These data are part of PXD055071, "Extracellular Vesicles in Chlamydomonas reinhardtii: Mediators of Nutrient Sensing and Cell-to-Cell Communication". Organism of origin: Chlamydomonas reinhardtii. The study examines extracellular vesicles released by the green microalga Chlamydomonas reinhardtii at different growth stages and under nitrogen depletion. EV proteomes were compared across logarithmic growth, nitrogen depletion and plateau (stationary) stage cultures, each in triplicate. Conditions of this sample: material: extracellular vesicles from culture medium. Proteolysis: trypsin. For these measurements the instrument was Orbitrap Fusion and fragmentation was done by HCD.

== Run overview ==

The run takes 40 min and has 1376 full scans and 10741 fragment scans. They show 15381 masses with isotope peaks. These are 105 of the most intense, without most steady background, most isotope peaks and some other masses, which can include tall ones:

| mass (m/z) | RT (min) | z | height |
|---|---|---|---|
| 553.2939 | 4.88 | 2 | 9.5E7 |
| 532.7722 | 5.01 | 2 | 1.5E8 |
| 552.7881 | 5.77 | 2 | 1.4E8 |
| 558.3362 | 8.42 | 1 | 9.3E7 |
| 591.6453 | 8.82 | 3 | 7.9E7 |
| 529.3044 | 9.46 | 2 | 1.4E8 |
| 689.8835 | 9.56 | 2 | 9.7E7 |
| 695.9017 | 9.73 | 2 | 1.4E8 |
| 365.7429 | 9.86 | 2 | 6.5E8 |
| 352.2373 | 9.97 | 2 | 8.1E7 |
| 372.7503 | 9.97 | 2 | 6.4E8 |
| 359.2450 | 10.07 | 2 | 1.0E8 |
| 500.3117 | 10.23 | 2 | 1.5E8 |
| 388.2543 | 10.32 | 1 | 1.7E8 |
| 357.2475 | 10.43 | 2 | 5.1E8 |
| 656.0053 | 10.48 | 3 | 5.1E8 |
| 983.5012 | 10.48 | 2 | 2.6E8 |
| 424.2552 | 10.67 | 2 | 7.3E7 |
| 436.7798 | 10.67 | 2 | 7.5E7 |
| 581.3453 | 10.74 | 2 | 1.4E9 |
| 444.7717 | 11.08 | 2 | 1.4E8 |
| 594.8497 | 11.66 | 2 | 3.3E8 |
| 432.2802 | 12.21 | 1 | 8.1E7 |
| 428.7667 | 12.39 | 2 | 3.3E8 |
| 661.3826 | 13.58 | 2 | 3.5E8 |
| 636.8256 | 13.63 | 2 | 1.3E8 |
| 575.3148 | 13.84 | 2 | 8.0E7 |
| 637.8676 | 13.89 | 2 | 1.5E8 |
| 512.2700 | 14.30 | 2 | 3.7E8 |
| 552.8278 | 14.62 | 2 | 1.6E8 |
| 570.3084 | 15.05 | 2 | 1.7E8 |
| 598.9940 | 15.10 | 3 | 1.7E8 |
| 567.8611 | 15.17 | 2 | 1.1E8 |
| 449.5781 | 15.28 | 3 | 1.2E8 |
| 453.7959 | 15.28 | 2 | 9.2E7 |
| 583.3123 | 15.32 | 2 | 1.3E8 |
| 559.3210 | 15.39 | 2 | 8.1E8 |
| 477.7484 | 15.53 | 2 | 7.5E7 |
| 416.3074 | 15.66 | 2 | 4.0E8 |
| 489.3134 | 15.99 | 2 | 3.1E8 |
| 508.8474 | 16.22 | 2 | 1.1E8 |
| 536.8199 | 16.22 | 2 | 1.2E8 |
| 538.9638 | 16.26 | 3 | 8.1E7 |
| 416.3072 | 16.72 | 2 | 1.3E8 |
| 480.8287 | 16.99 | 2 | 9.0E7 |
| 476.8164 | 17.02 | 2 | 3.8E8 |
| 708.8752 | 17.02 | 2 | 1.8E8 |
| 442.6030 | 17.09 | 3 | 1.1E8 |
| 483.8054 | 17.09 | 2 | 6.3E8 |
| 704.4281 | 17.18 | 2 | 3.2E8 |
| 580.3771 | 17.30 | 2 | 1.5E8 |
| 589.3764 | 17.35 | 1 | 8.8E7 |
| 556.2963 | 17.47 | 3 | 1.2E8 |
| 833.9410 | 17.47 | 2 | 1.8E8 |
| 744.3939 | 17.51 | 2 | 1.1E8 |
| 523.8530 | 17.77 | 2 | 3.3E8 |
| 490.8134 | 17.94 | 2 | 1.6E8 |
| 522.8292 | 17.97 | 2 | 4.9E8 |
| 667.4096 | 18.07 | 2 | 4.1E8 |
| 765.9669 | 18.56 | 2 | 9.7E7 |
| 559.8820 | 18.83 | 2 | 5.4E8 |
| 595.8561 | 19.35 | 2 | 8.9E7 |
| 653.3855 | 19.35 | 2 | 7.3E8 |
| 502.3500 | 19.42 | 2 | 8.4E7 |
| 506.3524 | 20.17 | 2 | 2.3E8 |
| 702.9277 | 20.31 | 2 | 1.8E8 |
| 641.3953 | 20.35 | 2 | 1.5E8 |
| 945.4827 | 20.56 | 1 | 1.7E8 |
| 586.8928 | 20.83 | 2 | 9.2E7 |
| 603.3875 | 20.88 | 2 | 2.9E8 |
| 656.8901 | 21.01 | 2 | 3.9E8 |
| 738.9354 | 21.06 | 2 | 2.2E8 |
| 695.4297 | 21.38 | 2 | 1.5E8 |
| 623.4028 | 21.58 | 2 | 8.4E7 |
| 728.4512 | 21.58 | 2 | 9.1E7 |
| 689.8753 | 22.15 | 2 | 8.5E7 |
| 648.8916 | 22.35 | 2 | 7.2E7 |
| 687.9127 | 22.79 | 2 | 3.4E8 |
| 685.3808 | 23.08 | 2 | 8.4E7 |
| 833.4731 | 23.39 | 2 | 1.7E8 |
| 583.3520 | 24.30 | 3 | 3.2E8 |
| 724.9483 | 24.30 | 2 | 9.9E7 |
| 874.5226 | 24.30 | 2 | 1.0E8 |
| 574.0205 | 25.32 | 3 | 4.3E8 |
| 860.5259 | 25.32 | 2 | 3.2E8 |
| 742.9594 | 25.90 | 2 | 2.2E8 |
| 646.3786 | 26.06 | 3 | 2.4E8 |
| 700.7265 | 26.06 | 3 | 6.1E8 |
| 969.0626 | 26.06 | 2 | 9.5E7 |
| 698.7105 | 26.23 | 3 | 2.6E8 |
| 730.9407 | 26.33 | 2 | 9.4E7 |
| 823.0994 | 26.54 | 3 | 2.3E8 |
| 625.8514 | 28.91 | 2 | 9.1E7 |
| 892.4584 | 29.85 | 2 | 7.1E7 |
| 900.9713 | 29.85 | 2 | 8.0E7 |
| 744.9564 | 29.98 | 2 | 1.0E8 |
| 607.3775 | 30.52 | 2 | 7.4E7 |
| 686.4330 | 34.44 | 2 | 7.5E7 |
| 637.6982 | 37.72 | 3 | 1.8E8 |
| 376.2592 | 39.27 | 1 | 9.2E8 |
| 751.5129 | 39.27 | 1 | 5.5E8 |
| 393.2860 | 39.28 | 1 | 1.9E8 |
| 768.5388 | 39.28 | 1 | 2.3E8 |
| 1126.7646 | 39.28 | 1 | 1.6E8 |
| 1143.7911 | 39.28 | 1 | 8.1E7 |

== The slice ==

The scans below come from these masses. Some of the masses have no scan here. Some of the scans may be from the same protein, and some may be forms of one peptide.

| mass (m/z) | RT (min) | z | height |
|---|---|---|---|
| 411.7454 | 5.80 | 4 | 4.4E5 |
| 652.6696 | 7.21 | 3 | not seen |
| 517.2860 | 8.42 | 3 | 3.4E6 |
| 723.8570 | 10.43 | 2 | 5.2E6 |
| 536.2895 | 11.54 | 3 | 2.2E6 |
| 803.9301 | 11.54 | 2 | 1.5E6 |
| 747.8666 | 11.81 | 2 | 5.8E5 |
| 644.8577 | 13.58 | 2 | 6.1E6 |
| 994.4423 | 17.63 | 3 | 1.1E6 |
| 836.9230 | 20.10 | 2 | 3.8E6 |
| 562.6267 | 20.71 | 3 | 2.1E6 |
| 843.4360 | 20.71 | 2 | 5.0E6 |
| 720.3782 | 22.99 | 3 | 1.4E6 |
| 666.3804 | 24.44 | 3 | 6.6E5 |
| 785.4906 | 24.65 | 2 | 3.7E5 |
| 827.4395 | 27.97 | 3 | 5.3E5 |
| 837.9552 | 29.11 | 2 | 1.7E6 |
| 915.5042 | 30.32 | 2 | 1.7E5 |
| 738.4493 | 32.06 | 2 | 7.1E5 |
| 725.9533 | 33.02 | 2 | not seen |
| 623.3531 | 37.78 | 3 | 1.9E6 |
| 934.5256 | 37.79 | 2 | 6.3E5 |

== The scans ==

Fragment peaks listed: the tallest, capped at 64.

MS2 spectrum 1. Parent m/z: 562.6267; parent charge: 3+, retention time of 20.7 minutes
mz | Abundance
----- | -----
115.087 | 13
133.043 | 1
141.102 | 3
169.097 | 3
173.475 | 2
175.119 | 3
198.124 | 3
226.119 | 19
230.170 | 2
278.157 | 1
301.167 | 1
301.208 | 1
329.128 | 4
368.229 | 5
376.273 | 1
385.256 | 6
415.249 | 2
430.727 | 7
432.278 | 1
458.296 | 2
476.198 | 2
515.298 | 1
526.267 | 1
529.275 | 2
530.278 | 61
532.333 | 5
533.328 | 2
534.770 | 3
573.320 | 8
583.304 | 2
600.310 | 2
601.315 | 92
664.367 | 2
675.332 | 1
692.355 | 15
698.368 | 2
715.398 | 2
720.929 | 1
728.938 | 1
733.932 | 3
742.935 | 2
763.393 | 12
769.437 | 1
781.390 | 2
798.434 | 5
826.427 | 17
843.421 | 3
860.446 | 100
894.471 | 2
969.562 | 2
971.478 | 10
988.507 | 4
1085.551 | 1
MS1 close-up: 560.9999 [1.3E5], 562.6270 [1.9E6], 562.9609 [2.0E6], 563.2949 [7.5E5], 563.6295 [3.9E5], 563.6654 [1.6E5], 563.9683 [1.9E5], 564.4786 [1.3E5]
Peak labels: 175.119 (y1 +R), 385.256 (y3 +PL), 692.355 (y5 +C[Carbamidomethyl]F), 763.393 (y6 +A), 860.446 (y7 +P), 430.727 (y7²⁺), 988.507 (y8 +Q), 1085.551 (y9 +P), 301.208 (b1 +[TMT6plex]-A), 415.249 (b3 +GG), 530.278 (b4 +D), 601.315 (b5 +A), 698.368 (b6 +P), 826.427 (b7 +Q), 368.229 (y3-NH3), 515.298 (y4-NH3), 675.332 (y5-NH3), 843.421 (y7-NH3), 971.478 (y8-NH3), 534.770 (y9-NH3²⁺), 583.304 (b5-H2O), 573.320 (a5), 798.434 (a7), 141.102 (internal-AP-CO), 169.097 (internal-AP), 198.124 (internal-PQ-CO), 226.119 (internal-PQ), 329.128 (internal-PAC[Carbamidomethyl]), 476.198 (internal-PAC[Carbamidomethyl]F), 133.043 (C(cam) immonium), 230.170 (intact tag)
Candidates, best first:
* [TMT6plex]-AGGDAPQPAC[Carbamidomethyl]FPLR	almost certain
Protein: EF-hand domain-containing protein (CHLRE_17g718900v5, A0A2K3CQ62)

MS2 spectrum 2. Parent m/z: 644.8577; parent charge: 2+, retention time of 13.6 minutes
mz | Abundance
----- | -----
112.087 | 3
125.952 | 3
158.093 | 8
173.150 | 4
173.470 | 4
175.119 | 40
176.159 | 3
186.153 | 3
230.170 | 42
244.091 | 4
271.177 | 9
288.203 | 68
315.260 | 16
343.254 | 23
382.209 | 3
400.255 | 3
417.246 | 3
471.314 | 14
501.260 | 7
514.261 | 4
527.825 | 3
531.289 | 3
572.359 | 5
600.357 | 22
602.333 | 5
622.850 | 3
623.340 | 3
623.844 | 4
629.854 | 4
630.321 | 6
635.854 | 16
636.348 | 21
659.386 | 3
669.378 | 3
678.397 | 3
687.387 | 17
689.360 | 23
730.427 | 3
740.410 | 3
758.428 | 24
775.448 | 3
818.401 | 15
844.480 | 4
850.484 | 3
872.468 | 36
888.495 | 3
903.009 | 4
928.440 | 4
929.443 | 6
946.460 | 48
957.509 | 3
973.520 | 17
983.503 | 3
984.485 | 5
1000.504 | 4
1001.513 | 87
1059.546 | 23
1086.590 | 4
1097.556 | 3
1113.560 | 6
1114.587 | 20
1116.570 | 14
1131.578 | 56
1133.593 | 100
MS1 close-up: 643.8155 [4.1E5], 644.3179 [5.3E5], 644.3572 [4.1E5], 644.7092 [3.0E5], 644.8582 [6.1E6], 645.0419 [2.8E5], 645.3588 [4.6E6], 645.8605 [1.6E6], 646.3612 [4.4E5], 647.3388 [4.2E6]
Peak labels: 175.119 (y1 +R), 288.203 (y2 +L), 417.246 (y3 +E), 531.289 (y4 +N), 689.360 (y6 +SA), 818.401 (y7 +E), 946.460 (y8 +Q), 343.254 (b1 +[TMT6plex]-L), 471.314 (b2 +Q), 600.357 (b3 +E), 687.387 (b4 +S), 758.428 (b5 +A), 872.468 (b6 +N), 1001.513 (b7 +E), 1114.587 (b8 +L), 158.093 (y1-NH3), 271.177 (y2-NH3), 514.261 (y4-NH3), 669.378 (b4-H2O), 740.410 (b5-H2O), 983.503 (b7-H2O), 984.485 (b7-NH3), 315.260 (a1), 572.359 (a3), 730.427 (a5), 973.520 (a7), 635.854 (precursor-H2O²⁺), 636.348 (precursor-NH3²⁺), 244.091 (internal-NE), 112.087 (R-NH3 immonium), 230.170 (intact tag)
Candidates, best first:
* [TMT6plex]-LQESANELR	almost certain
Protein: BAR domain-containing protein (CHLRE_16g653450v5, A0A2K3CT21)

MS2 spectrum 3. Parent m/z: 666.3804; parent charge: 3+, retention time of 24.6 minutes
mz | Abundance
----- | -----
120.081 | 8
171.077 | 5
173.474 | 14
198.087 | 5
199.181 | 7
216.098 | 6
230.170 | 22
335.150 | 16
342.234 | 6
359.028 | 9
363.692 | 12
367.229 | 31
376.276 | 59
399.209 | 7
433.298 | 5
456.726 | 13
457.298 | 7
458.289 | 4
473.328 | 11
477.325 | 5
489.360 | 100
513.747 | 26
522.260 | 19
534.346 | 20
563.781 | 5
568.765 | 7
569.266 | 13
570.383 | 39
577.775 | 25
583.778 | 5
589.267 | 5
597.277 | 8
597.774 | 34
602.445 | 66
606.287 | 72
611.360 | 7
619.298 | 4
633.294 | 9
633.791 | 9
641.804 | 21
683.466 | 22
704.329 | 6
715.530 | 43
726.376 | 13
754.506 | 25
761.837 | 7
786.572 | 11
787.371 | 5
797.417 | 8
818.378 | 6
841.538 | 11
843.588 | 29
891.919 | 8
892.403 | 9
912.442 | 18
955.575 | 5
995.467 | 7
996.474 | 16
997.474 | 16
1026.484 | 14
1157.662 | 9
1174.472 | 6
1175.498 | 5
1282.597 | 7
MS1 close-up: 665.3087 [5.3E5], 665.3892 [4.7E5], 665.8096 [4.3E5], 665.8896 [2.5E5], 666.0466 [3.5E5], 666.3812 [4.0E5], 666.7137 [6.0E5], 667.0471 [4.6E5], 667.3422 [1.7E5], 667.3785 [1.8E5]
Peak labels: 376.276 (y1 +K[TMT6plex]), 489.360 (y2 +L), 602.445 (y3 +I), 715.530 (y4 +L), 786.572 (y5 +A), 843.588 (y6 +G), 367.229 (b1 +[TMT6plex]-H), 726.376 (b4 +PFD), 363.692 (b4²⁺), 797.417 (b5 +A), 399.209 (b5²⁺), 912.442 (b6 +D), 456.726 (b6²⁺), 1026.484 (b7 +N), 513.747 (b7²⁺), 577.775 (b8²⁺ +Q), 606.287 (b9²⁺ +G), 1282.597 (b10 +A), 641.804 (b10²⁺), 568.765 (b8-H2O²⁺), 569.266 (b8-NH3²⁺), 597.277 (b9-H2O²⁺), 597.774 (b9-NH3²⁺), 633.294 (b10-NH3²⁺), 120.081 (F immonium), 230.170 (intact tag), 633.791 (b10-NH3²⁺ M+1)
Candidates, best first:
* [TMT6plex]-HPFDADNQGALILK[TMT6plex]	almost certain
Protein: non-specific serine/threonine protein kinase (CHLRE_05g232750v5, Q6UPR2)

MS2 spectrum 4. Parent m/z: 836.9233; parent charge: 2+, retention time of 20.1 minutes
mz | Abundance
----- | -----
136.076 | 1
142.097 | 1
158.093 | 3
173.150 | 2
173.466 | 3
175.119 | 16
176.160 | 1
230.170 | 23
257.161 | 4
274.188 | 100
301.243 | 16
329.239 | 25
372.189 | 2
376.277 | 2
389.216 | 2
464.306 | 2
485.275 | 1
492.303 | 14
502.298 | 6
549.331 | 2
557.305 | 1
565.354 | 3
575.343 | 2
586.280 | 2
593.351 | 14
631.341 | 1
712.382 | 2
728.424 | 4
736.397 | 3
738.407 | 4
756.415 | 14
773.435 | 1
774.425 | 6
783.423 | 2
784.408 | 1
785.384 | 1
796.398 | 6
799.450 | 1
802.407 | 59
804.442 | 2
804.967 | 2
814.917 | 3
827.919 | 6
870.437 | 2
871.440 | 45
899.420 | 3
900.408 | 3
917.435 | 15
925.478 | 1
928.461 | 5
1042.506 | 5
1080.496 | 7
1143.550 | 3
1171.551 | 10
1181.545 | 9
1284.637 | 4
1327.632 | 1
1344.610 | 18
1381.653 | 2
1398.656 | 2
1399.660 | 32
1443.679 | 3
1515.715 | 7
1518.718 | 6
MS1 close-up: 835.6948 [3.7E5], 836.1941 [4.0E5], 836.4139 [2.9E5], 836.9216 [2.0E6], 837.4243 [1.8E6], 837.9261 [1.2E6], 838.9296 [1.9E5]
Peak labels: 175.119 (y1 +R), 274.188 (y2 +V), 389.216 (y3 +D), 502.298 (y4 +L), 631.341 (y5 +E), 802.407 (y7 +GN), 917.435 (y8 +D), 1080.496 (y9 +Y), 1181.545 (y10 +T), 1344.610 (y11 +Y), 329.239 (b1 +[TMT6plex]-V), 492.303 (b2 +Y), 593.351 (b3 +T), 756.415 (b4 +Y), 871.440 (b5 +D), 928.461 (b6 +G), 1042.506 (b7 +N), 1171.551 (b8 +E), 1284.637 (b9 +L), 1399.660 (b10 +D), 158.093 (y1-NH3), 257.161 (y2-NH3), 372.189 (y3-NH3), 485.275 (y4-NH3), 785.384 (y7-NH3), 899.420 (y8-H2O), 900.408 (y8-NH3), 575.343 (b3-H2O), 738.407 (b4-H2O), 1381.653 (b10-H2O), 301.243 (a1), 464.306 (a2), 565.354 (a3), 728.424 (a4), 1143.550 (a8), 827.919 (precursor-H2O²⁺), 136.076 (Y immonium), 230.170 (intact tag)
Candidates, best first:
* [TMT6plex]-VYTYDGNELDVR	almost certain
Protein: Pherophorin domain-containing protein (CHLRE_11g468359v5, A0A2K3D849)

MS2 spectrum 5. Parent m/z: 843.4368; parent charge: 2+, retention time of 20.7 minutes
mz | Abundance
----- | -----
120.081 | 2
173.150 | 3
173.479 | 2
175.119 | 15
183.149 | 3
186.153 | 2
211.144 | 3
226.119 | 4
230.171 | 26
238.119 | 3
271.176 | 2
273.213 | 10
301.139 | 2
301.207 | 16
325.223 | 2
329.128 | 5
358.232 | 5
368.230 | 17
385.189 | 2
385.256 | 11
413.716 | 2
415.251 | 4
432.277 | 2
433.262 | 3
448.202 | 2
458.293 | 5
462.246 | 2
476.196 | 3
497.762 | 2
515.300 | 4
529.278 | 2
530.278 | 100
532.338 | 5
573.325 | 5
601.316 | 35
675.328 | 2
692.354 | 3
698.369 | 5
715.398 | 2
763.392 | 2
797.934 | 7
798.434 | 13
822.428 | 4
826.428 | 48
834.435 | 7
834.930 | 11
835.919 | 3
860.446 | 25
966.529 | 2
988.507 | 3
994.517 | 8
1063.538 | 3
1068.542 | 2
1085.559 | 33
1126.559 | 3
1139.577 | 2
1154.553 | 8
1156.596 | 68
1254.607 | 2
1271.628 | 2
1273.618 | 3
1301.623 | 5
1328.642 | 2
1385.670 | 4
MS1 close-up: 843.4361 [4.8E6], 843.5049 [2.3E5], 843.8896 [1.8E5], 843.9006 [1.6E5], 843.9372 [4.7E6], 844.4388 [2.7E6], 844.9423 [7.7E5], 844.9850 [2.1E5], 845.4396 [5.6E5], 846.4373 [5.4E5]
The same neutral mass as scan 1, at another charge and at about the same time. Shared peaks include scan 1's b7, y1, y3, y5, y6, y7, y8 and y9.
Peak labels: 175.119 (y1 +R), 385.256 (y3 +PL), 692.354 (y5 +C[Carbamidomethyl]F), 763.392 (y6 +A), 860.446 (y7 +P), 988.507 (y8 +Q), 1085.559 (y9 +P), 1156.596 (y10 +A), 1271.628 (y11 +D), 1328.642 (y12 +G), 1385.670 (y13 +G), 301.207 (b1 +[TMT6plex]-A), 358.232 (b2 +G), 415.251 (b3 +G), 530.278 (b4 +D), 601.316 (b5 +A), 698.369 (b6 +P), 826.428 (b7 +Q), 994.517 (b9 +PA), 1154.553 (b10 +C[Carbamidomethyl]), 1301.623 (b11 +F), 271.176 (y2-NH3), 368.230 (y3-NH3), 515.300 (y4-NH3), 675.328 (y5-NH3), 1068.542 (y9-NH3), 1139.577 (y10-NH3), 1254.607 (y11-NH3), 273.213 (a1), 798.434 (a7), 966.529 (a9), 1126.559 (a10), 1273.618 (a11), 834.435 (precursor-H2O²⁺), 834.930 (precursor-NH3²⁺), 183.149 (internal-PL-CO), 211.144 (internal-PL), 226.119 (internal-PQ), 329.128 (internal-PAC[Carbamidomethyl]), 476.196 (internal-PAC[Carbamidomethyl]F), 120.081 (F immonium), 230.171 (intact tag)
Candidates, best first:
* [TMT6plex]-AGGDAPQPAC[Carbamidomethyl]FPLR	almost certain
Protein: EF-hand domain-containing protein (CHLRE_17g718900v5, A0A2K3CQ62)

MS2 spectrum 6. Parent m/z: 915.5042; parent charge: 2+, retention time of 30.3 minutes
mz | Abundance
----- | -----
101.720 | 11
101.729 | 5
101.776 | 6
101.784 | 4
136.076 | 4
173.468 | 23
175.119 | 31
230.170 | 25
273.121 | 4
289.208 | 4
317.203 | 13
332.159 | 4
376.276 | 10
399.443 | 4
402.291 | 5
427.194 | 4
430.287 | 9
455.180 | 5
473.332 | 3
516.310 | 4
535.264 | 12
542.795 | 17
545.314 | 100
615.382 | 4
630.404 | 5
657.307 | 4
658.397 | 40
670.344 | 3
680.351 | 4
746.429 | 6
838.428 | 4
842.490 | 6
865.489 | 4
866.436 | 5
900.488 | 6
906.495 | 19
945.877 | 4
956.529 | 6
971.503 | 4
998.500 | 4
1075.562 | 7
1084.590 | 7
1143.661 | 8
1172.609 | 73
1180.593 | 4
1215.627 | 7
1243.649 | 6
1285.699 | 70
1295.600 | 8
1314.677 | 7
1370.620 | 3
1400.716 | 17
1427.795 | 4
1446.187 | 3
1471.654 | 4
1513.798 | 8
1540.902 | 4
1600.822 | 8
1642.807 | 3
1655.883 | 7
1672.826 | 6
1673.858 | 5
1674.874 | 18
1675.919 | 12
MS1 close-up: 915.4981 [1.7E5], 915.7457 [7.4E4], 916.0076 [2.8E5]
Peak labels: 175.119 (y1 +R), 516.310 (y4 +LLD), 615.382 (y5 +V), 746.429 (y6 +M), 1075.562 (y9 +SNQ), 1172.609 (y10 +P), 1285.699 (y11 +L), 1400.716 (y12 +D), 1513.798 (y13 +L), 317.203 (b1 +[TMT6plex]-S), 430.287 (b2 +L), 545.314 (b3 +D), 658.397 (b4 +L), 842.490 (b6 +PS), 956.529 (b7 +N), 1084.590 (b8 +Q), 1215.627 (b9 +M), 1314.677 (b10 +V), 1427.795 (b11 +L), 1655.883 (b13 +LD), 273.121 (y2-NH3), 971.503 (y8-NH3), 289.208 (a1), 402.291 (a2), 630.404 (a4), 906.495 (precursor-H2O²⁺), 427.194 (internal-PSNQ), 657.307 (internal-PSNQMV), 230.170 (intact tag)
Candidates, best first:
* [TMT6plex]-SLDLPSNQMVLLDR	almost certain
Protein: EF-hand domain-containing protein (CHLRE_17g718900v5, A0A2K3CQ62)

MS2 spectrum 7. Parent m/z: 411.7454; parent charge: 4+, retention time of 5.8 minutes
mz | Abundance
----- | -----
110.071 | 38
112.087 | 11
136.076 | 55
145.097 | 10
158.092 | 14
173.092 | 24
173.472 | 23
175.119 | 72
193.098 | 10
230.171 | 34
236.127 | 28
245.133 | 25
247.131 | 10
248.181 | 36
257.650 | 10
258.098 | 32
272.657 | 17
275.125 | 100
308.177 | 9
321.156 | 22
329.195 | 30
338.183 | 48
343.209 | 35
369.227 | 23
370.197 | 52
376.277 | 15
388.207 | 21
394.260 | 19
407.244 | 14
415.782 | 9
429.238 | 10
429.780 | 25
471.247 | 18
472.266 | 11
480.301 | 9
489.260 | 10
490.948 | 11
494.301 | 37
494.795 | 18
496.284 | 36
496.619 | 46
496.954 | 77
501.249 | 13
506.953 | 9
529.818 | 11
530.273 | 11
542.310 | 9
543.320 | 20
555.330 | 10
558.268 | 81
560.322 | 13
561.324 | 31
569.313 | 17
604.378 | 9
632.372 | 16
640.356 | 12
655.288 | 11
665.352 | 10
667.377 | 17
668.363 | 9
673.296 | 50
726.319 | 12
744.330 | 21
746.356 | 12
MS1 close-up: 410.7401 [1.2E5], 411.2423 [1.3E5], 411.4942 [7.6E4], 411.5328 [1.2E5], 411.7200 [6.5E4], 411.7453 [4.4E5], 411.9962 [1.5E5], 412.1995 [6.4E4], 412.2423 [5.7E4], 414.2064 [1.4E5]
Peak labels: 175.119 (y1 +R), 343.209 (y3 +PA), 329.195 (y6²⁺ +ASR), 429.238 (y8²⁺ +AE), 394.260 (b3²⁺ +[TMT6plex]-K[TMT6plex]AE), 429.780 (b4²⁺ +A), 494.301 (b5²⁺ +E), 529.818 (b6²⁺ +A), 158.092 (y1-NH3), 569.313 (y5-NH3), 640.356 (y6-NH3), 407.244 (precursor-H2O⁴⁺), 112.087 (R-NH3 immonium), 230.171 (intact tag)
Candidates, best first:
* [TMT6plex]-K[TMT6plex]AEAEASRPAR	almost certain
Protein: Uncharacterized protein (CHLRE_03g212305v5, A0A2K3DZW8)

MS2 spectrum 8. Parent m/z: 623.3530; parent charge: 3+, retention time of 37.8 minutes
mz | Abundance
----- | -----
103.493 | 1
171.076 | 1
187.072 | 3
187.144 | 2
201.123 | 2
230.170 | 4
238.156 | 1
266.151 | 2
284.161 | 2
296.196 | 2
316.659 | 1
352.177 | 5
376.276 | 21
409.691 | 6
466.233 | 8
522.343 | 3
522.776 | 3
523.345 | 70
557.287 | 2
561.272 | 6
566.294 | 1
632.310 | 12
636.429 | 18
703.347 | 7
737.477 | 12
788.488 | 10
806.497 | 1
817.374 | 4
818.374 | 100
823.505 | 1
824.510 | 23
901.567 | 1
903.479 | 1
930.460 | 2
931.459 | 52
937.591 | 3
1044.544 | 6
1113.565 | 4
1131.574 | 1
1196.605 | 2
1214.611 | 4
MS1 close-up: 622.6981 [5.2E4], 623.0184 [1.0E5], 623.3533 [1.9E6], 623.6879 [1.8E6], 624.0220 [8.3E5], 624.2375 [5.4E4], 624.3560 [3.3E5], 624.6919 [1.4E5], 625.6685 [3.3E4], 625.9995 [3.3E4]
Peak labels: 376.276 (y1 +K[TMT6plex]), 523.345 (y2 +F), 636.429 (y3 +L), 737.477 (y4 +T), 824.510 (y5 +S), 937.591 (y6 +L), 561.272 (b3 +[TMT6plex]-DTD), 632.310 (b4 +A), 703.347 (b5 +A), 818.374 (b6 +D), 931.459 (b7 +L), 1044.544 (b8 +L), 1131.574 (b9 +S), 806.497 (y5-H2O), 1113.565 (b9-H2O), 1214.611 (b10-H2O), 187.072 (internal-DA), 201.123 (internal-LS), 230.170 (intact tag)
Candidates, best first:
* [TMT6plex]-DTDAADLLSTLFK[TMT6plex]	almost certain
Protein: acetyl-CoA C-acyltransferase (CHLRE_17g723650v5, A8J6J6)

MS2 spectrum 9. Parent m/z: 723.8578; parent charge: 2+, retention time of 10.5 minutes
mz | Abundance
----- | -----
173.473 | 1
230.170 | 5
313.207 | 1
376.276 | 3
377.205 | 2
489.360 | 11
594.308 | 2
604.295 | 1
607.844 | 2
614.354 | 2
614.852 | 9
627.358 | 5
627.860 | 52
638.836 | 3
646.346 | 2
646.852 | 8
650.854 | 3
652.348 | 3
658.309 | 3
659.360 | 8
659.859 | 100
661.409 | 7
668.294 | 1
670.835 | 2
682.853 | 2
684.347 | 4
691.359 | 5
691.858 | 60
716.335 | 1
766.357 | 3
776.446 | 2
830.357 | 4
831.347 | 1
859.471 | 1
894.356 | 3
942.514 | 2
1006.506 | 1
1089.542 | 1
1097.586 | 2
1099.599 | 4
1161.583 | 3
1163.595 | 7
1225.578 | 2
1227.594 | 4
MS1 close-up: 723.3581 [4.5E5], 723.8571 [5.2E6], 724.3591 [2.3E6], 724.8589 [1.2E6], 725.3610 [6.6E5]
Peak labels: 376.276 (y1 +K[TMT6plex]), 489.360 (y2 +L), 661.409 (y4 +GD), 377.205 (b1 +[TMT6plex]-M[Oxidation]), 894.356 (b6-CH4SO), 691.858 (precursor-CH4SO²⁺), 230.170 (intact tag)
Candidates, best first:
* [TMT6plex]-M[Oxidation]MM[Dioxidation]DGDLK[TMT6plex]	less likely
* [TMT6plex]-M[Oxidation]M[Dioxidation]MDGDLK[TMT6plex]	less likely
Too few site-determining ions to place the modification firmly.
Protein: EF-hand domain-containing protein (CHLRE_17g718900v5, A0A2K3CQ62), if the peptide is right

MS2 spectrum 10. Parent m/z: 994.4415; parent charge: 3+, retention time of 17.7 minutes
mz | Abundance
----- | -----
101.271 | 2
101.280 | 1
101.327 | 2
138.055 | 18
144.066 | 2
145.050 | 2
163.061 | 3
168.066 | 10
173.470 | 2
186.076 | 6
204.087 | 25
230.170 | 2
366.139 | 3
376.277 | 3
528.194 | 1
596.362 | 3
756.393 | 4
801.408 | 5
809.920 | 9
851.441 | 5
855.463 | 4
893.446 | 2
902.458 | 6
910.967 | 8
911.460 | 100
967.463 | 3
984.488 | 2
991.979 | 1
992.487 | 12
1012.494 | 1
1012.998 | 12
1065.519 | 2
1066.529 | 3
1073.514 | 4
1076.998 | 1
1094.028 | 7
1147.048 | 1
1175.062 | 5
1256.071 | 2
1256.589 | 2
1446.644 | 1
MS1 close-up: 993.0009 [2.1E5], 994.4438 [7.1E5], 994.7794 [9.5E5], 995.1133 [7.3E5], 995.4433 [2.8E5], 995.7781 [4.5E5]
Peak labels: 376.277 (y1 +K[TMT6plex]), 596.362 (y3 +GY), 756.393 (y4 +C[Carbamidomethyl]), 855.463 (y5 +V), 138.055 (oxonium HexNAc fragment), 144.066 (oxonium HexNAc fragment), 168.066 (oxonium HexNAc-2H2O), 186.076 (oxonium HexNAc-H2O), 204.087 (oxonium HexNAc), 366.139 (oxonium HexHexNAc), 528.194 (oxonium Hex2HexNAc), 809.920 (Y0²⁺), 911.460 (Y1²⁺), 984.488 (Y1+Fuc²⁺), 1012.998 (Y2²⁺), 1094.028 (Y3²⁺), 1175.062 (Y4²⁺), 1256.071 (Y5²⁺), 230.170 (intact tag)
Candidates, best first:
* [TMT6plex]-FN[Glycan:HexNAc2Hex5Fuc1]GTDVC[Carbamidomethyl]GYK[TMT6plex]	highly likely
Protein: Pherophorin domain-containing protein (CHLRE_11g468359v5, A0A2K3D849)

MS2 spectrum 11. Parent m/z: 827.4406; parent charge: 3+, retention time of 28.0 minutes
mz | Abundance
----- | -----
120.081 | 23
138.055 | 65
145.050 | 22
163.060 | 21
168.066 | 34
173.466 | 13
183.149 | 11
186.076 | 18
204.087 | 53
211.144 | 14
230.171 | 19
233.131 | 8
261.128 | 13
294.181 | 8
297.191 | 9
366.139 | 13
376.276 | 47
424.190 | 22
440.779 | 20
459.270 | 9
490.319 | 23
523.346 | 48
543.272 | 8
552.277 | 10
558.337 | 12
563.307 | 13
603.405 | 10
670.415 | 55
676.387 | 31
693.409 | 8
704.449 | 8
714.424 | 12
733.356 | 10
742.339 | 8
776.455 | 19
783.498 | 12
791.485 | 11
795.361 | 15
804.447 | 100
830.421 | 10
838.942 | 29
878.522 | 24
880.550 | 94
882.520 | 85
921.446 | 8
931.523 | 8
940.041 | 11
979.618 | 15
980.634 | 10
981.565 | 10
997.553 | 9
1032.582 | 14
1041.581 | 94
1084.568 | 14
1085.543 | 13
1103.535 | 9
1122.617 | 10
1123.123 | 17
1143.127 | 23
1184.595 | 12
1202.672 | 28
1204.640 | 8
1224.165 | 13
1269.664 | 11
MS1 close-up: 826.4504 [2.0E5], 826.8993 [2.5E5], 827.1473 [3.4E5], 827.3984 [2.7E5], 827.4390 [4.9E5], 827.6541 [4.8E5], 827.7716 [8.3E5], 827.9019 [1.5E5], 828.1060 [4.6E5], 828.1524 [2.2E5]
Peak labels: 459.270 (y5), 558.337 (y6 +V), 714.424 (y8 +GV), 882.520 (y10 +PA), 997.553 (y11 +D), 1084.568 (y12 +S), 1269.664 (y15 +GGA), 838.942 (y19²⁺), 563.307 (b3 +[TMT6plex]-FEG), 676.387 (b4 +L), 804.447 (b5 +Q), 830.421 (y19-NH3²⁺), 776.455 (a5), 294.181 (internal-PPV), 120.081 (F immonium), 230.171 (intact tag)
Candidates, best first:
* [TMT6plex]-FEGLQPPVNGGASDPAGVVGGVAR	highly likely
Protein: Peptidase M11 gametolysin domain-containing protein (CHLRE_05g232600v5, A0A2K3DRV8)

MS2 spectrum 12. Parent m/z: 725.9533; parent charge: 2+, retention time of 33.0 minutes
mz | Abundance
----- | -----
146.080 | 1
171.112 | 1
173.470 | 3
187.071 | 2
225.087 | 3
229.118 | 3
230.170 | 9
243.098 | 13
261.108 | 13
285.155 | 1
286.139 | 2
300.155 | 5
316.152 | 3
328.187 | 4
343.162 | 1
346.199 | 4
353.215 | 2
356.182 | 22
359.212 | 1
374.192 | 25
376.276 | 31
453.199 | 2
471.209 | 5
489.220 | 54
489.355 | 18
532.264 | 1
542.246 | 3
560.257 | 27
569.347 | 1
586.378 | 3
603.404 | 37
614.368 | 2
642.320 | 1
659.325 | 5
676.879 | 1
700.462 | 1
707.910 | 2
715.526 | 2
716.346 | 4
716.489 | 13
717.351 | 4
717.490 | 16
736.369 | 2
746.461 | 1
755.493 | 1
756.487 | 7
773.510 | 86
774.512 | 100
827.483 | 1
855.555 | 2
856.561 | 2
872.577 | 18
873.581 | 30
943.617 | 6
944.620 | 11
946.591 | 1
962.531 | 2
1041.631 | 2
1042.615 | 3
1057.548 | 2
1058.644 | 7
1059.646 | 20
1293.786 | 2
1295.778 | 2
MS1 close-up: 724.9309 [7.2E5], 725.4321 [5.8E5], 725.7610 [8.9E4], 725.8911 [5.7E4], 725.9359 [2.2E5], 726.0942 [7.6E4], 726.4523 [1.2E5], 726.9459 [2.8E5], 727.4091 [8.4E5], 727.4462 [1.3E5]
Peak labels: 376.276 (y1 +K[TMT6plex]), 489.355 (y2 +L), 715.526 (y4 +LL), 359.212 (b1 +[TMT6plex]-E), 736.369 (b4 +VYD), 962.531 (b6 +LL), 230.170 (intact tag)
Candidates, best first:
* [TMT6plex]-EVYDLLLK[TMT6plex]	about even
Protein: Putative NADH:ubiquinone oxidoreductase 39 kDa subunit (CHLRE_10g434450v5, Q6V506), if the peptide is right

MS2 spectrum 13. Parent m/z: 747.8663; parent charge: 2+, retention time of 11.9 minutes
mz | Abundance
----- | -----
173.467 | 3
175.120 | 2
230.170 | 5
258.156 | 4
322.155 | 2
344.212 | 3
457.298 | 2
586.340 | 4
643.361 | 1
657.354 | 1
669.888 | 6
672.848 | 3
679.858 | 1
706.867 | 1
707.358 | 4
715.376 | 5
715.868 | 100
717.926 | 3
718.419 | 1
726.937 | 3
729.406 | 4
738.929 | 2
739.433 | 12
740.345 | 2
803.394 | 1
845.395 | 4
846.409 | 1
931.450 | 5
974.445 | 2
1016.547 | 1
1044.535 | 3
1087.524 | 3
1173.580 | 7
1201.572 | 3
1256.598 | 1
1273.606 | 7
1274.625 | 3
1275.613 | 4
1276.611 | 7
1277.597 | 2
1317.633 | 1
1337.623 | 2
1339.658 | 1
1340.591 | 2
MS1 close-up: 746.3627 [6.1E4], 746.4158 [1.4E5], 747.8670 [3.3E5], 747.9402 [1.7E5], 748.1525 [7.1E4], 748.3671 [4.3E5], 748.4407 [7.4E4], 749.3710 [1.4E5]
Peak labels: 175.120 (y1 +R), 322.155 (y2 +M[Oxidation]), 344.212 (b1 +[TMT6plex]-N), 457.298 (b2 +L), 586.340 (b3 +E), 643.361 (b4 +G), 803.394 (b5 +C[Carbamidomethyl]), 931.450 (b6 +Q), 1044.535 (b7 +I), 1173.580 (b8 +E), 258.156 (y2-CH4SO), 845.395 (y7-CH4SO), 1087.524 (y9-CH4SO), 1016.547 (a7), 715.868 (precursor-CH4SO²⁺), 230.170 (intact tag)
Candidates, best first:
* [TMT6plex]-NLEGC[Carbamidomethyl]QIEM[Oxidation]R	highly likely
Protein: Rab-GAP TBC domain-containing protein (CHLRE_17g737050v5, A0A2K3CRG0)

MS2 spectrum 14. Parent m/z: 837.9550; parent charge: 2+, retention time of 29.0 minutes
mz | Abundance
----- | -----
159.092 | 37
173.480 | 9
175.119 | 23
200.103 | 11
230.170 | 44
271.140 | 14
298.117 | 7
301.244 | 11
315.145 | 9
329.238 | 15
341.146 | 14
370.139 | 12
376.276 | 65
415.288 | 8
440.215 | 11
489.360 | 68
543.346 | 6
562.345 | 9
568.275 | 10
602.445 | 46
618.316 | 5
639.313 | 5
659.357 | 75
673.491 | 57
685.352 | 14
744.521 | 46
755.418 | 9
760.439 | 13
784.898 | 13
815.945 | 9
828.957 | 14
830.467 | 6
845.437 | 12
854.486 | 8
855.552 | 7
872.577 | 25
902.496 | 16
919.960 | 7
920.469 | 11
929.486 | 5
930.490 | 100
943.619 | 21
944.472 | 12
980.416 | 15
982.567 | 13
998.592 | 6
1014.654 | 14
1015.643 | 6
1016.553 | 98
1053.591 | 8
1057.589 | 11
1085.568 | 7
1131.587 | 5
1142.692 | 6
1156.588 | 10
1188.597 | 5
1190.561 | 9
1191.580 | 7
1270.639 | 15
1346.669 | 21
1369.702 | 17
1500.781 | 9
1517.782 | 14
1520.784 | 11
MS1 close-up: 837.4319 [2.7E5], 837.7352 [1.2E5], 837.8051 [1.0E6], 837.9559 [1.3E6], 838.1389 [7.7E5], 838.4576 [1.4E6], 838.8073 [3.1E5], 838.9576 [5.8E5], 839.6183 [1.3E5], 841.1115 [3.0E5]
Peak labels: 175.119 (y1 +R), 618.316 (y5), 830.467 (y7 +VI), 1016.553 (y8 +W), 1131.587 (y9 +N[Deamidated]), 1188.597 (y10 +G), 1346.669 (y12 +GT), 329.238 (b1 +[TMT6plex]-V), 659.357 (b5), 845.437 (b6 +W), 1057.589 (b8 +VI), 1500.781 (b12), 301.244 (a1), 828.957 (precursor-H2O²⁺), 159.092 (W immonium), 230.170 (intact tag)
Candidates, best first:
* [TMT6plex]-VGTGN[Deamidated]WVITLNDR	almost certain
Protein: Pherophorin domain-containing protein (CHLRE_11g468359v5, A0A2K3D849)

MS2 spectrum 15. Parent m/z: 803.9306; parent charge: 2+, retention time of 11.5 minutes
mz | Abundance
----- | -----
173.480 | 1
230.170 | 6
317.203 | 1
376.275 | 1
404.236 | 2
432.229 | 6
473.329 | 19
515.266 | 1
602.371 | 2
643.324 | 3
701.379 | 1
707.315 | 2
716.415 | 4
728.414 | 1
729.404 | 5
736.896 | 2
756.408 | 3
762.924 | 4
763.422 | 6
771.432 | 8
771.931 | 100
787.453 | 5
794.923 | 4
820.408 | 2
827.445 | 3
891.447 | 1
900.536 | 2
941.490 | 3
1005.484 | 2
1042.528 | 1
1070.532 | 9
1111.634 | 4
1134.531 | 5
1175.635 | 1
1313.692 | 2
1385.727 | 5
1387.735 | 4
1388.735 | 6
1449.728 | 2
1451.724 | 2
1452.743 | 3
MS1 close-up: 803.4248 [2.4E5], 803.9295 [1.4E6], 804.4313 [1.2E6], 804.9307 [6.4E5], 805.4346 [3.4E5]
Peak labels: 376.275 (y1 +K[TMT6plex]), 473.329 (y2 +P), 602.371 (y3 +E), 716.415 (y4 +N), 787.453 (y5 +A), 900.536 (y6 +L), 1175.635 (y8 +M[Oxidation]Q), 317.203 (b1 +[TMT6plex]-S), 432.229 (b2 +D), 820.408 (b5 +M[Oxidation]QL), 891.447 (b6 +A), 1005.484 (b7 +N), 1134.531 (b8 +E), 1111.634 (y8-CH4SO), 515.266 (b3-CH4SO), 643.324 (b4-CH4SO), 756.408 (b5-CH4SO), 827.445 (b6-CH4SO), 941.490 (b7-CH4SO), 1070.532 (b8-CH4SO), 404.236 (a2), 771.931 (precursor-CH4SO²⁺), 794.923 (precursor-H2O²⁺), 230.170 (intact tag)
Candidates, best first:
* [TMT6plex]-SDM[Oxidation]QLANEPK[TMT6plex]	almost certain
Protein: ALA-interacting subunit (CHLRE_06g278300v5, A0A2K3DPF9)

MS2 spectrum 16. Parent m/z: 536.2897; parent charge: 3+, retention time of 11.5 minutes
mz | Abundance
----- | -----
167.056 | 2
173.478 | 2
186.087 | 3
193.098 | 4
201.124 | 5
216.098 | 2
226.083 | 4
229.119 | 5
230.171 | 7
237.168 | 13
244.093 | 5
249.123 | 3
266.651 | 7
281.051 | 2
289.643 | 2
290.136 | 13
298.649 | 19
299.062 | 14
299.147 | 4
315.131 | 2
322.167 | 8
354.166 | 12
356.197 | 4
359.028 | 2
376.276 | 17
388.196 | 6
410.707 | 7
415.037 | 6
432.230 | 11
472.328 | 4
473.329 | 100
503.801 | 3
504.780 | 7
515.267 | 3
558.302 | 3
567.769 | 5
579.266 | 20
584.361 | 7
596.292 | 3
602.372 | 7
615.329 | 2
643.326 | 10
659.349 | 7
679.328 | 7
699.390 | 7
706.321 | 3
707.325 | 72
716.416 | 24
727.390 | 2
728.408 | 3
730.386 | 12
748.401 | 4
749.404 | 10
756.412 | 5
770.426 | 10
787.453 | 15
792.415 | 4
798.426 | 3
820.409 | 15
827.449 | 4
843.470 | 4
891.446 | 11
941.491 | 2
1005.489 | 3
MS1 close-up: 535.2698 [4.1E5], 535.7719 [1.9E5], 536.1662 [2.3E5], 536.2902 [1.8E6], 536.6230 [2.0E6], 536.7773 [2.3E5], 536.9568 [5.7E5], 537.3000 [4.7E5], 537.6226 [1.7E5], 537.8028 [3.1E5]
The same neutral mass as scan 15, at another charge and at about the same time. Shared peaks include scan 15's b5, b6, b7, y1, y2, y3, y4 and y5.
Peak labels: 376.276 (y1 +K[TMT6plex]), 473.329 (y2 +P), 237.168 (y2²⁺), 602.372 (y3 +E), 716.416 (y4 +N), 787.453 (y5 +A), 432.230 (b2 +[TMT6plex]-SD), 579.266 (b3 +M[Oxidation]), 707.325 (b4 +Q), 820.409 (b5 +L), 891.446 (b6 +A), 1005.489 (b7 +N), 584.361 (y3-H2O), 699.390 (y4-NH3), 770.426 (y5-NH3), 515.267 (b3-CH4SO), 643.326 (b4-CH4SO), 756.412 (b5-CH4SO), 827.449 (b6-CH4SO), 941.491 (b7-CH4SO), 679.328 (a4), 792.415 (a5), 186.087 (internal-AN), 216.098 (internal-NE-CO), 226.083 (internal-NE-H2O), 244.093 (internal-NE), 315.131 (internal-ANE), 230.171 (intact tag)
Candidates, best first:
* [TMT6plex]-SDM[Oxidation]QLANEPK[TMT6plex]	almost certain
Protein: ALA-interacting subunit (CHLRE_06g278300v5, A0A2K3DPF9)

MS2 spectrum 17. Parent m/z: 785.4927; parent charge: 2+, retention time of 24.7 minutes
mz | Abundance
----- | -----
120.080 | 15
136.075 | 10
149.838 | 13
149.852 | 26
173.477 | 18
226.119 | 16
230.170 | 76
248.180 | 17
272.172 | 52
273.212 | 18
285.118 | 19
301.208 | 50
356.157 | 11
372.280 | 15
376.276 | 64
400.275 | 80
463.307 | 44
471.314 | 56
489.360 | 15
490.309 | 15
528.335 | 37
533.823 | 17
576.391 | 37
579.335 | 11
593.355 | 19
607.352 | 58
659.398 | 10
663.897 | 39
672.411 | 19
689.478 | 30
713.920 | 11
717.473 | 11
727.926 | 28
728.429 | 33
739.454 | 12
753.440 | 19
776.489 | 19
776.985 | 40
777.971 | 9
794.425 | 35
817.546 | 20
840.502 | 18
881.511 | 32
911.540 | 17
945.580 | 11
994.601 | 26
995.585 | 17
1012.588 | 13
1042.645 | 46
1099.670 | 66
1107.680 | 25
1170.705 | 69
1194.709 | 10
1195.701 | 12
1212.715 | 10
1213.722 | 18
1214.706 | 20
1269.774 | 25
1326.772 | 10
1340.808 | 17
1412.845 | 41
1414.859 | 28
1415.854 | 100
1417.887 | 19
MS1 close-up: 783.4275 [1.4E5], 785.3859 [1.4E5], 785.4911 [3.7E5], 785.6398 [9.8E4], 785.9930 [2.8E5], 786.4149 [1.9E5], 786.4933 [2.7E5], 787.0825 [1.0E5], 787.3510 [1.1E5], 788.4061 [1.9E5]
Peak labels: 376.276 (y1 +K[TMT6plex]), 463.307 (y2 +S), 576.391 (y3 +L), 689.478 (y4 +L), 1042.645 (y7 +PQQ), 1099.670 (y8 +G), 1170.705 (y9 +A), 1269.774 (y10 +V), 301.208 (b1 +[TMT6plex]-A), 400.275 (b2 +V), 471.314 (b3 +A), 528.335 (b4 +G), 753.440 (b6 +PQ), 881.511 (b7 +Q), 1107.680 (b9 +LL), 1194.709 (b10 +S), 273.212 (a1), 372.280 (a2), 776.489 (precursor-H2O²⁺), 776.985 (precursor-NH3²⁺), 226.119 (internal-PQ), 230.170 (intact tag)
Candidates, best first:
* [TMT6plex]-AVAGPQQLLSK[TMT6plex]	almost certain
Protein: acetyl-CoA C-acyltransferase (CHLRE_17g723650v5, A8J6J6)

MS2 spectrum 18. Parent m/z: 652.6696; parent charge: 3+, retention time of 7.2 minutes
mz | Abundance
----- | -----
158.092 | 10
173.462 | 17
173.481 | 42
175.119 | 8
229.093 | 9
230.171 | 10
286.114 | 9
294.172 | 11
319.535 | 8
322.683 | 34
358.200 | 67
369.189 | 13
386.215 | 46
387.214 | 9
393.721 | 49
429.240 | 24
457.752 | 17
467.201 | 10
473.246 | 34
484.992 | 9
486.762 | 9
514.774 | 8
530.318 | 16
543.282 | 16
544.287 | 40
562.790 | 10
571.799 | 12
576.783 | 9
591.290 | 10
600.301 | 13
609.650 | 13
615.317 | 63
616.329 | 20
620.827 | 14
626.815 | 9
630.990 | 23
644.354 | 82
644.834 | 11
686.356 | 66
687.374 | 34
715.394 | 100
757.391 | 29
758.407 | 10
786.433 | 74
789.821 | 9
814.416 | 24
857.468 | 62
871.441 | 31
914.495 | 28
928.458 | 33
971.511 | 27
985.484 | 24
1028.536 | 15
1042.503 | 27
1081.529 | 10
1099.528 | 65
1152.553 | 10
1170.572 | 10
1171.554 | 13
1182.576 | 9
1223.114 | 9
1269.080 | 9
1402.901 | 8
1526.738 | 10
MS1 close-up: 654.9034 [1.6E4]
Peak labels: 175.119 (y1 +R), 386.215 (y4 +PGG), 473.246 (y5 +S), 544.287 (y6 +A), 615.317 (y7 +A), 686.356 (y8 +A), 757.391 (y9 +A), 814.416 (y10 +G), 871.441 (y11 +G), 928.458 (y12 +G), 985.484 (y13 +G), 1042.503 (y14 +G), 1099.528 (y15 +G), 1170.572 (y16 +A), 530.318 (b4), 644.354 (b6 +GG), 715.394 (b7 +A), 786.433 (b8 +A), 857.468 (b9 +A), 914.495 (b10 +G), 971.511 (b11 +G), 1028.536 (b12 +G), 158.092 (y1-NH3), 369.189 (y4-NH3), 1081.529 (y15-H2O), 1152.553 (y16-H2O), 576.783 (y16-H2O²⁺), 229.093 (internal-GGGG), 230.171 (intact tag)
Candidates, best first:
* [TMT6plex]-SAAAGGAAAGGGGGGAAAASPGGR	almost certain
Protein: Uncharacterized protein (CHLRE_09g410200v5, A0A2K3DFJ7)

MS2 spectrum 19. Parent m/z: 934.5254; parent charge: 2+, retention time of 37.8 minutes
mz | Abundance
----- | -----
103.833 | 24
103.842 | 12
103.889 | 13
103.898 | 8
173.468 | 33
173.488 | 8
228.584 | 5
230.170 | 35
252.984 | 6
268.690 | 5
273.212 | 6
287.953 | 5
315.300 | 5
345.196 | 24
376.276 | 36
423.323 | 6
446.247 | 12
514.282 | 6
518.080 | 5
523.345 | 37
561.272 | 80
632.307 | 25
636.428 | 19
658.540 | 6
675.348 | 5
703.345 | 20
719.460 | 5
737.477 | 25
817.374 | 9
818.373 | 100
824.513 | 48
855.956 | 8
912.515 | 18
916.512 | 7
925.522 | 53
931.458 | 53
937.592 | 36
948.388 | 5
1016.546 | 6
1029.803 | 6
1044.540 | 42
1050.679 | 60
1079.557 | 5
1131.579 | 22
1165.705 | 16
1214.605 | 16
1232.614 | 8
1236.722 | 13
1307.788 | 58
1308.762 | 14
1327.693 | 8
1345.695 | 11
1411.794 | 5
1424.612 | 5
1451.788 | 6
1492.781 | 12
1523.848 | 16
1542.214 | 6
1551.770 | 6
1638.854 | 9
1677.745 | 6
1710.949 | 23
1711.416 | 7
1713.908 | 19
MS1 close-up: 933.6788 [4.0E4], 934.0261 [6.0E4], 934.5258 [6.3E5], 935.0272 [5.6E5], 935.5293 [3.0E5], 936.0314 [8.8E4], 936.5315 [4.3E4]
Same neutral mass as scan 8, in a different charge state and at about the same time. Shared peaks include that scan's b8, b9, y1, y2, y3, y4, y5 and y6.
Peak labels: 376.276 (y1 +K[TMT6plex]), 523.345 (y2 +F), 636.428 (y3 +L), 737.477 (y4 +T), 824.513 (y5 +S), 937.592 (y6 +L), 1050.679 (y7 +L), 1165.705 (y8 +D), 1236.722 (y9 +A), 1307.788 (y10 +A), 1523.848 (y12 +TD), 345.196 (b1 +[TMT6plex]-D), 446.247 (b2 +T), 561.272 (b3 +D), 632.307 (b4 +A), 703.345 (b5 +A), 818.373 (b6 +D), 931.458 (b7 +L), 1044.540 (b8 +L), 1131.579 (b9 +S), 1232.614 (b10 +T), 1345.695 (b11 +L), 1492.781 (b12 +F), 719.460 (y4-H2O), 1214.605 (b10-H2O), 1327.693 (b11-H2O), 675.348 (a5), 1016.546 (a8), 925.522 (precursor-H2O²⁺), 230.170 (intact tag)
Candidates, best first:
* [TMT6plex]-DTDAADLLSTLFK[TMT6plex]	almost certain
Protein: acetyl-CoA C-acyltransferase (CHLRE_17g723650v5, A8J6J6)

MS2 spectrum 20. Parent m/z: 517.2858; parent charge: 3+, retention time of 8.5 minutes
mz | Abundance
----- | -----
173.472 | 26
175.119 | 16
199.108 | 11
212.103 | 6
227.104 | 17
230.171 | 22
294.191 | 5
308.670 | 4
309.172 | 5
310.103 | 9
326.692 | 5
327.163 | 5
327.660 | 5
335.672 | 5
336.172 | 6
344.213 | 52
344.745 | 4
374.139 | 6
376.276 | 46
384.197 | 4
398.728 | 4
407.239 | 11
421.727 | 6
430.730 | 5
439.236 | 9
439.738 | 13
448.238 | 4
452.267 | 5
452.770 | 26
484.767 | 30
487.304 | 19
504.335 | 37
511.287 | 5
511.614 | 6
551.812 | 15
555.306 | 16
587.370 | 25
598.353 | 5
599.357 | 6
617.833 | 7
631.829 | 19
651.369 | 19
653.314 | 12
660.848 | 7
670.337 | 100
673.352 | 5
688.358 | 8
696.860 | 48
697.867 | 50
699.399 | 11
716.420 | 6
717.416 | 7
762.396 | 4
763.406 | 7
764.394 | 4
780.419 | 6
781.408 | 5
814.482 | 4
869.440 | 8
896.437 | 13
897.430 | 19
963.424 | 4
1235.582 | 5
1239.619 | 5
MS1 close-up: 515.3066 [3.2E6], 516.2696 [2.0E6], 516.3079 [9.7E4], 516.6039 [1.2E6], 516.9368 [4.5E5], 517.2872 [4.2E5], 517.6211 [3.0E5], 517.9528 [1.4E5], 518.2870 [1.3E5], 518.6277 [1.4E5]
Peak labels: 175.119 (y1 +R), 448.238 (y3 +C[Carbamidomethyl]I), 963.424 (y7), 551.812 (b5²⁺), 631.829 (b6²⁺ +C[Carbamidomethyl]), 511.287 (precursor-H2O³⁺), 511.614 (precursor-NH3³⁺), 230.171 (intact tag)
Candidates, best first:
* [TMT6plex]-K[TMT6plex]EQEEC[Carbamidomethyl]IR	highly likely
Protein: non-specific serine/threonine protein kinase (CHLRE_05g232750v5, Q6UPR2)

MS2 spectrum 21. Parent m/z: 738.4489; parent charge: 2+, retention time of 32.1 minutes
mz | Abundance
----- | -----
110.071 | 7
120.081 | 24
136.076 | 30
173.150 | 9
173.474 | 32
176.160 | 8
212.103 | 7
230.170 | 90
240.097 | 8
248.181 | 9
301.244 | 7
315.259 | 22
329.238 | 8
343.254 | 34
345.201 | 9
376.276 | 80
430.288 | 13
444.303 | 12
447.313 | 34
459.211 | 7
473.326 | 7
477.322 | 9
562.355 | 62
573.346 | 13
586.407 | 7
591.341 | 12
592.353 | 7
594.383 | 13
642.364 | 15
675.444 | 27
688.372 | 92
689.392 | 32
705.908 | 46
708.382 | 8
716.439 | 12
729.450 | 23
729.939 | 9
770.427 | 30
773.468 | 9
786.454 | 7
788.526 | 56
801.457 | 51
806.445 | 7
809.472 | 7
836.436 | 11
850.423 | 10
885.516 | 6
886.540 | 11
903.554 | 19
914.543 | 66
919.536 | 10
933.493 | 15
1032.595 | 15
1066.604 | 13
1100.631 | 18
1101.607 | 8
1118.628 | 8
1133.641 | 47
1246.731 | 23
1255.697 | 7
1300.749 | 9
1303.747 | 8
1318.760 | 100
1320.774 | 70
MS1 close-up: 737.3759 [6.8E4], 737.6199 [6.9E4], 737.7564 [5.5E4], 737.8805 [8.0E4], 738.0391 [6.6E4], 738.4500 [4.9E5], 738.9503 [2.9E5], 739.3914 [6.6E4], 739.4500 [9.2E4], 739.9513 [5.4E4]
Peak labels: 376.276 (y1 +K[TMT6plex]), 562.355 (y2 +W), 675.444 (y3 +I), 788.526 (y4 +L), 903.554 (y5 +D), 1032.595 (y6 +E), 1133.641 (y7 +T), 343.254 (b1 +[TMT6plex]-L), 444.303 (b2 +T), 573.346 (b3 +E), 688.372 (b4 +D), 801.457 (b5 +L), 914.543 (b6 +I), 1100.631 (b7 +W), 315.259 (a1), 729.450 (precursor-H2O²⁺), 729.939 (precursor-NH3²⁺), 459.211 (internal-TEDL), 230.170 (intact tag)
Candidates, best first:
* [TMT6plex]-LTEDLIWK[TMT6plex]	almost certain
Protein: non-specific serine/threonine protein kinase (CHLRE_05g232750v5, Q6UPR2)

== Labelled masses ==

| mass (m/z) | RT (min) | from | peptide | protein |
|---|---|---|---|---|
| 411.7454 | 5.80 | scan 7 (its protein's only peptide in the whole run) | [TMT6plex]-K[TMT6plex]AEAEASRPAR | Uncharacterized protein (A0A2K3DZW8) (rests on one peptide) |
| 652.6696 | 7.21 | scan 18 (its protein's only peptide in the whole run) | [TMT6plex]-SAAAGGAAAGGGGGGAAAASPGGR | Uncharacterized protein (A0A2K3DFJ7) (rests on one peptide) |
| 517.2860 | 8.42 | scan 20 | [TMT6plex]-K[TMT6plex]EQEEC[Carbamidomethyl]IR | non-specific serine/threonine protein kinase (Q6UPR2) |
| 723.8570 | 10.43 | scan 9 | [TMT6plex]-M[Oxidation]MM[Dioxidation]DGDLK[TMT6plex] (only a guess) | EF-hand domain-containing protein (A0A2K3CQ62), if the peptide is right |
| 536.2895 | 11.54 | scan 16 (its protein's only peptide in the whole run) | [TMT6plex]-SDM[Oxidation]QLANEPK[TMT6plex] | ALA-interacting subunit (A0A2K3DPF9) (rests on one peptide) |
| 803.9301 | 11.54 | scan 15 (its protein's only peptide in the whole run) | [TMT6plex]-SDM[Oxidation]QLANEPK[TMT6plex] | ALA-interacting subunit (A0A2K3DPF9) (rests on one peptide) |
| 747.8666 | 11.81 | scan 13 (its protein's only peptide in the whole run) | [TMT6plex]-NLEGC[Carbamidomethyl]QIEM[Oxidation]R | Rab-GAP TBC domain-containing protein (A0A2K3CRG0) (rests on one peptide) |
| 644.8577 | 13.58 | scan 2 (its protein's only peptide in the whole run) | [TMT6plex]-LQESANELR | BAR domain-containing protein (A0A2K3CT21) (rests on one peptide) |
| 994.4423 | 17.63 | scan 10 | [TMT6plex]-FN[Glycan:HexNAc2Hex5Fuc1]GTDVC[Carbamidomethyl]GYK[TMT6plex] | Pherophorin domain-containing protein (A0A2K3D849) |
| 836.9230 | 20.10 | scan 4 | [TMT6plex]-VYTYDGNELDVR | Pherophorin domain-containing protein (A0A2K3D849) |
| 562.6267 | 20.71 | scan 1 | [TMT6plex]-AGGDAPQPAC[Carbamidomethyl]FPLR | EF-hand domain-containing protein (A0A2K3CQ62) |
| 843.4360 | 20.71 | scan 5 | [TMT6plex]-AGGDAPQPAC[Carbamidomethyl]FPLR | EF-hand domain-containing protein (A0A2K3CQ62) |
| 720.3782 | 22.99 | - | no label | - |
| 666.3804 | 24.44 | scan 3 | [TMT6plex]-HPFDADNQGALILK[TMT6plex] | non-specific serine/threonine protein kinase (Q6UPR2) |
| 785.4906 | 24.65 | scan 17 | [TMT6plex]-AVAGPQQLLSK[TMT6plex] | acetyl-CoA C-acyltransferase (A8J6J6) |
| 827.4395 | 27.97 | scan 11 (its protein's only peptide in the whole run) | [TMT6plex]-FEGLQPPVNGGASDPAGVVGGVAR | Peptidase M11 gametolysin domain-containing protein (A0A2K3DRV8) (rests on one peptide) |
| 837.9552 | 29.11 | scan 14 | [TMT6plex]-VGTGN[Deamidated]WVITLNDR | Pherophorin domain-containing protein (A0A2K3D849) |
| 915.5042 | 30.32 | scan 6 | [TMT6plex]-SLDLPSNQMVLLDR | EF-hand domain-containing protein (A0A2K3CQ62) |
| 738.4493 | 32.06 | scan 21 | [TMT6plex]-LTEDLIWK[TMT6plex] | non-specific serine/threonine protein kinase (Q6UPR2) |
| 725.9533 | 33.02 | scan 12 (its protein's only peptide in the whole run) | [TMT6plex]-EVYDLLLK[TMT6plex] (uncertain) | Putative NADH:ubiquinone oxidoreductase 39 kDa subunit (Q6V506), if the peptide is right (rests on one peptide) |
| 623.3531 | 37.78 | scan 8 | [TMT6plex]-DTDAADLLSTLFK[TMT6plex] | acetyl-CoA C-acyltransferase (A8J6J6) |
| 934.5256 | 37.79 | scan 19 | [TMT6plex]-DTDAADLLSTLFK[TMT6plex] | acetyl-CoA C-acyltransferase (A8J6J6) |

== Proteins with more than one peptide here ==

- Scans 1, 5 and 6: 2 peptides of EF-hand domain-containing protein (CHLRE_17g718900v5, A0A2K3CQ62). These scans cover residues 233-246 and 396-409 of its 1155 residues. Scan 9 may belong here too.
- Scans 3, 20 and 21: 3 peptides of non-specific serine/threonine protein kinase (CHLRE_05g232750v5, Q6UPR2). These scans cover residues 48-55, 104-111 and 205-218 of its 525 residues.
- Scans 4, 10 and 14: 3 peptides of Pherophorin domain-containing protein (CHLRE_11g468359v5, A0A2K3D849). These scans cover residues 429-440 and 645-667 of its 704 residues.
- Scans 8, 17 and 19: 2 peptides of acetyl-CoA C-acyltransferase (CHLRE_17g723650v5, A8J6J6). These scans cover residues 69-81 and 447-457 of its 461 residues.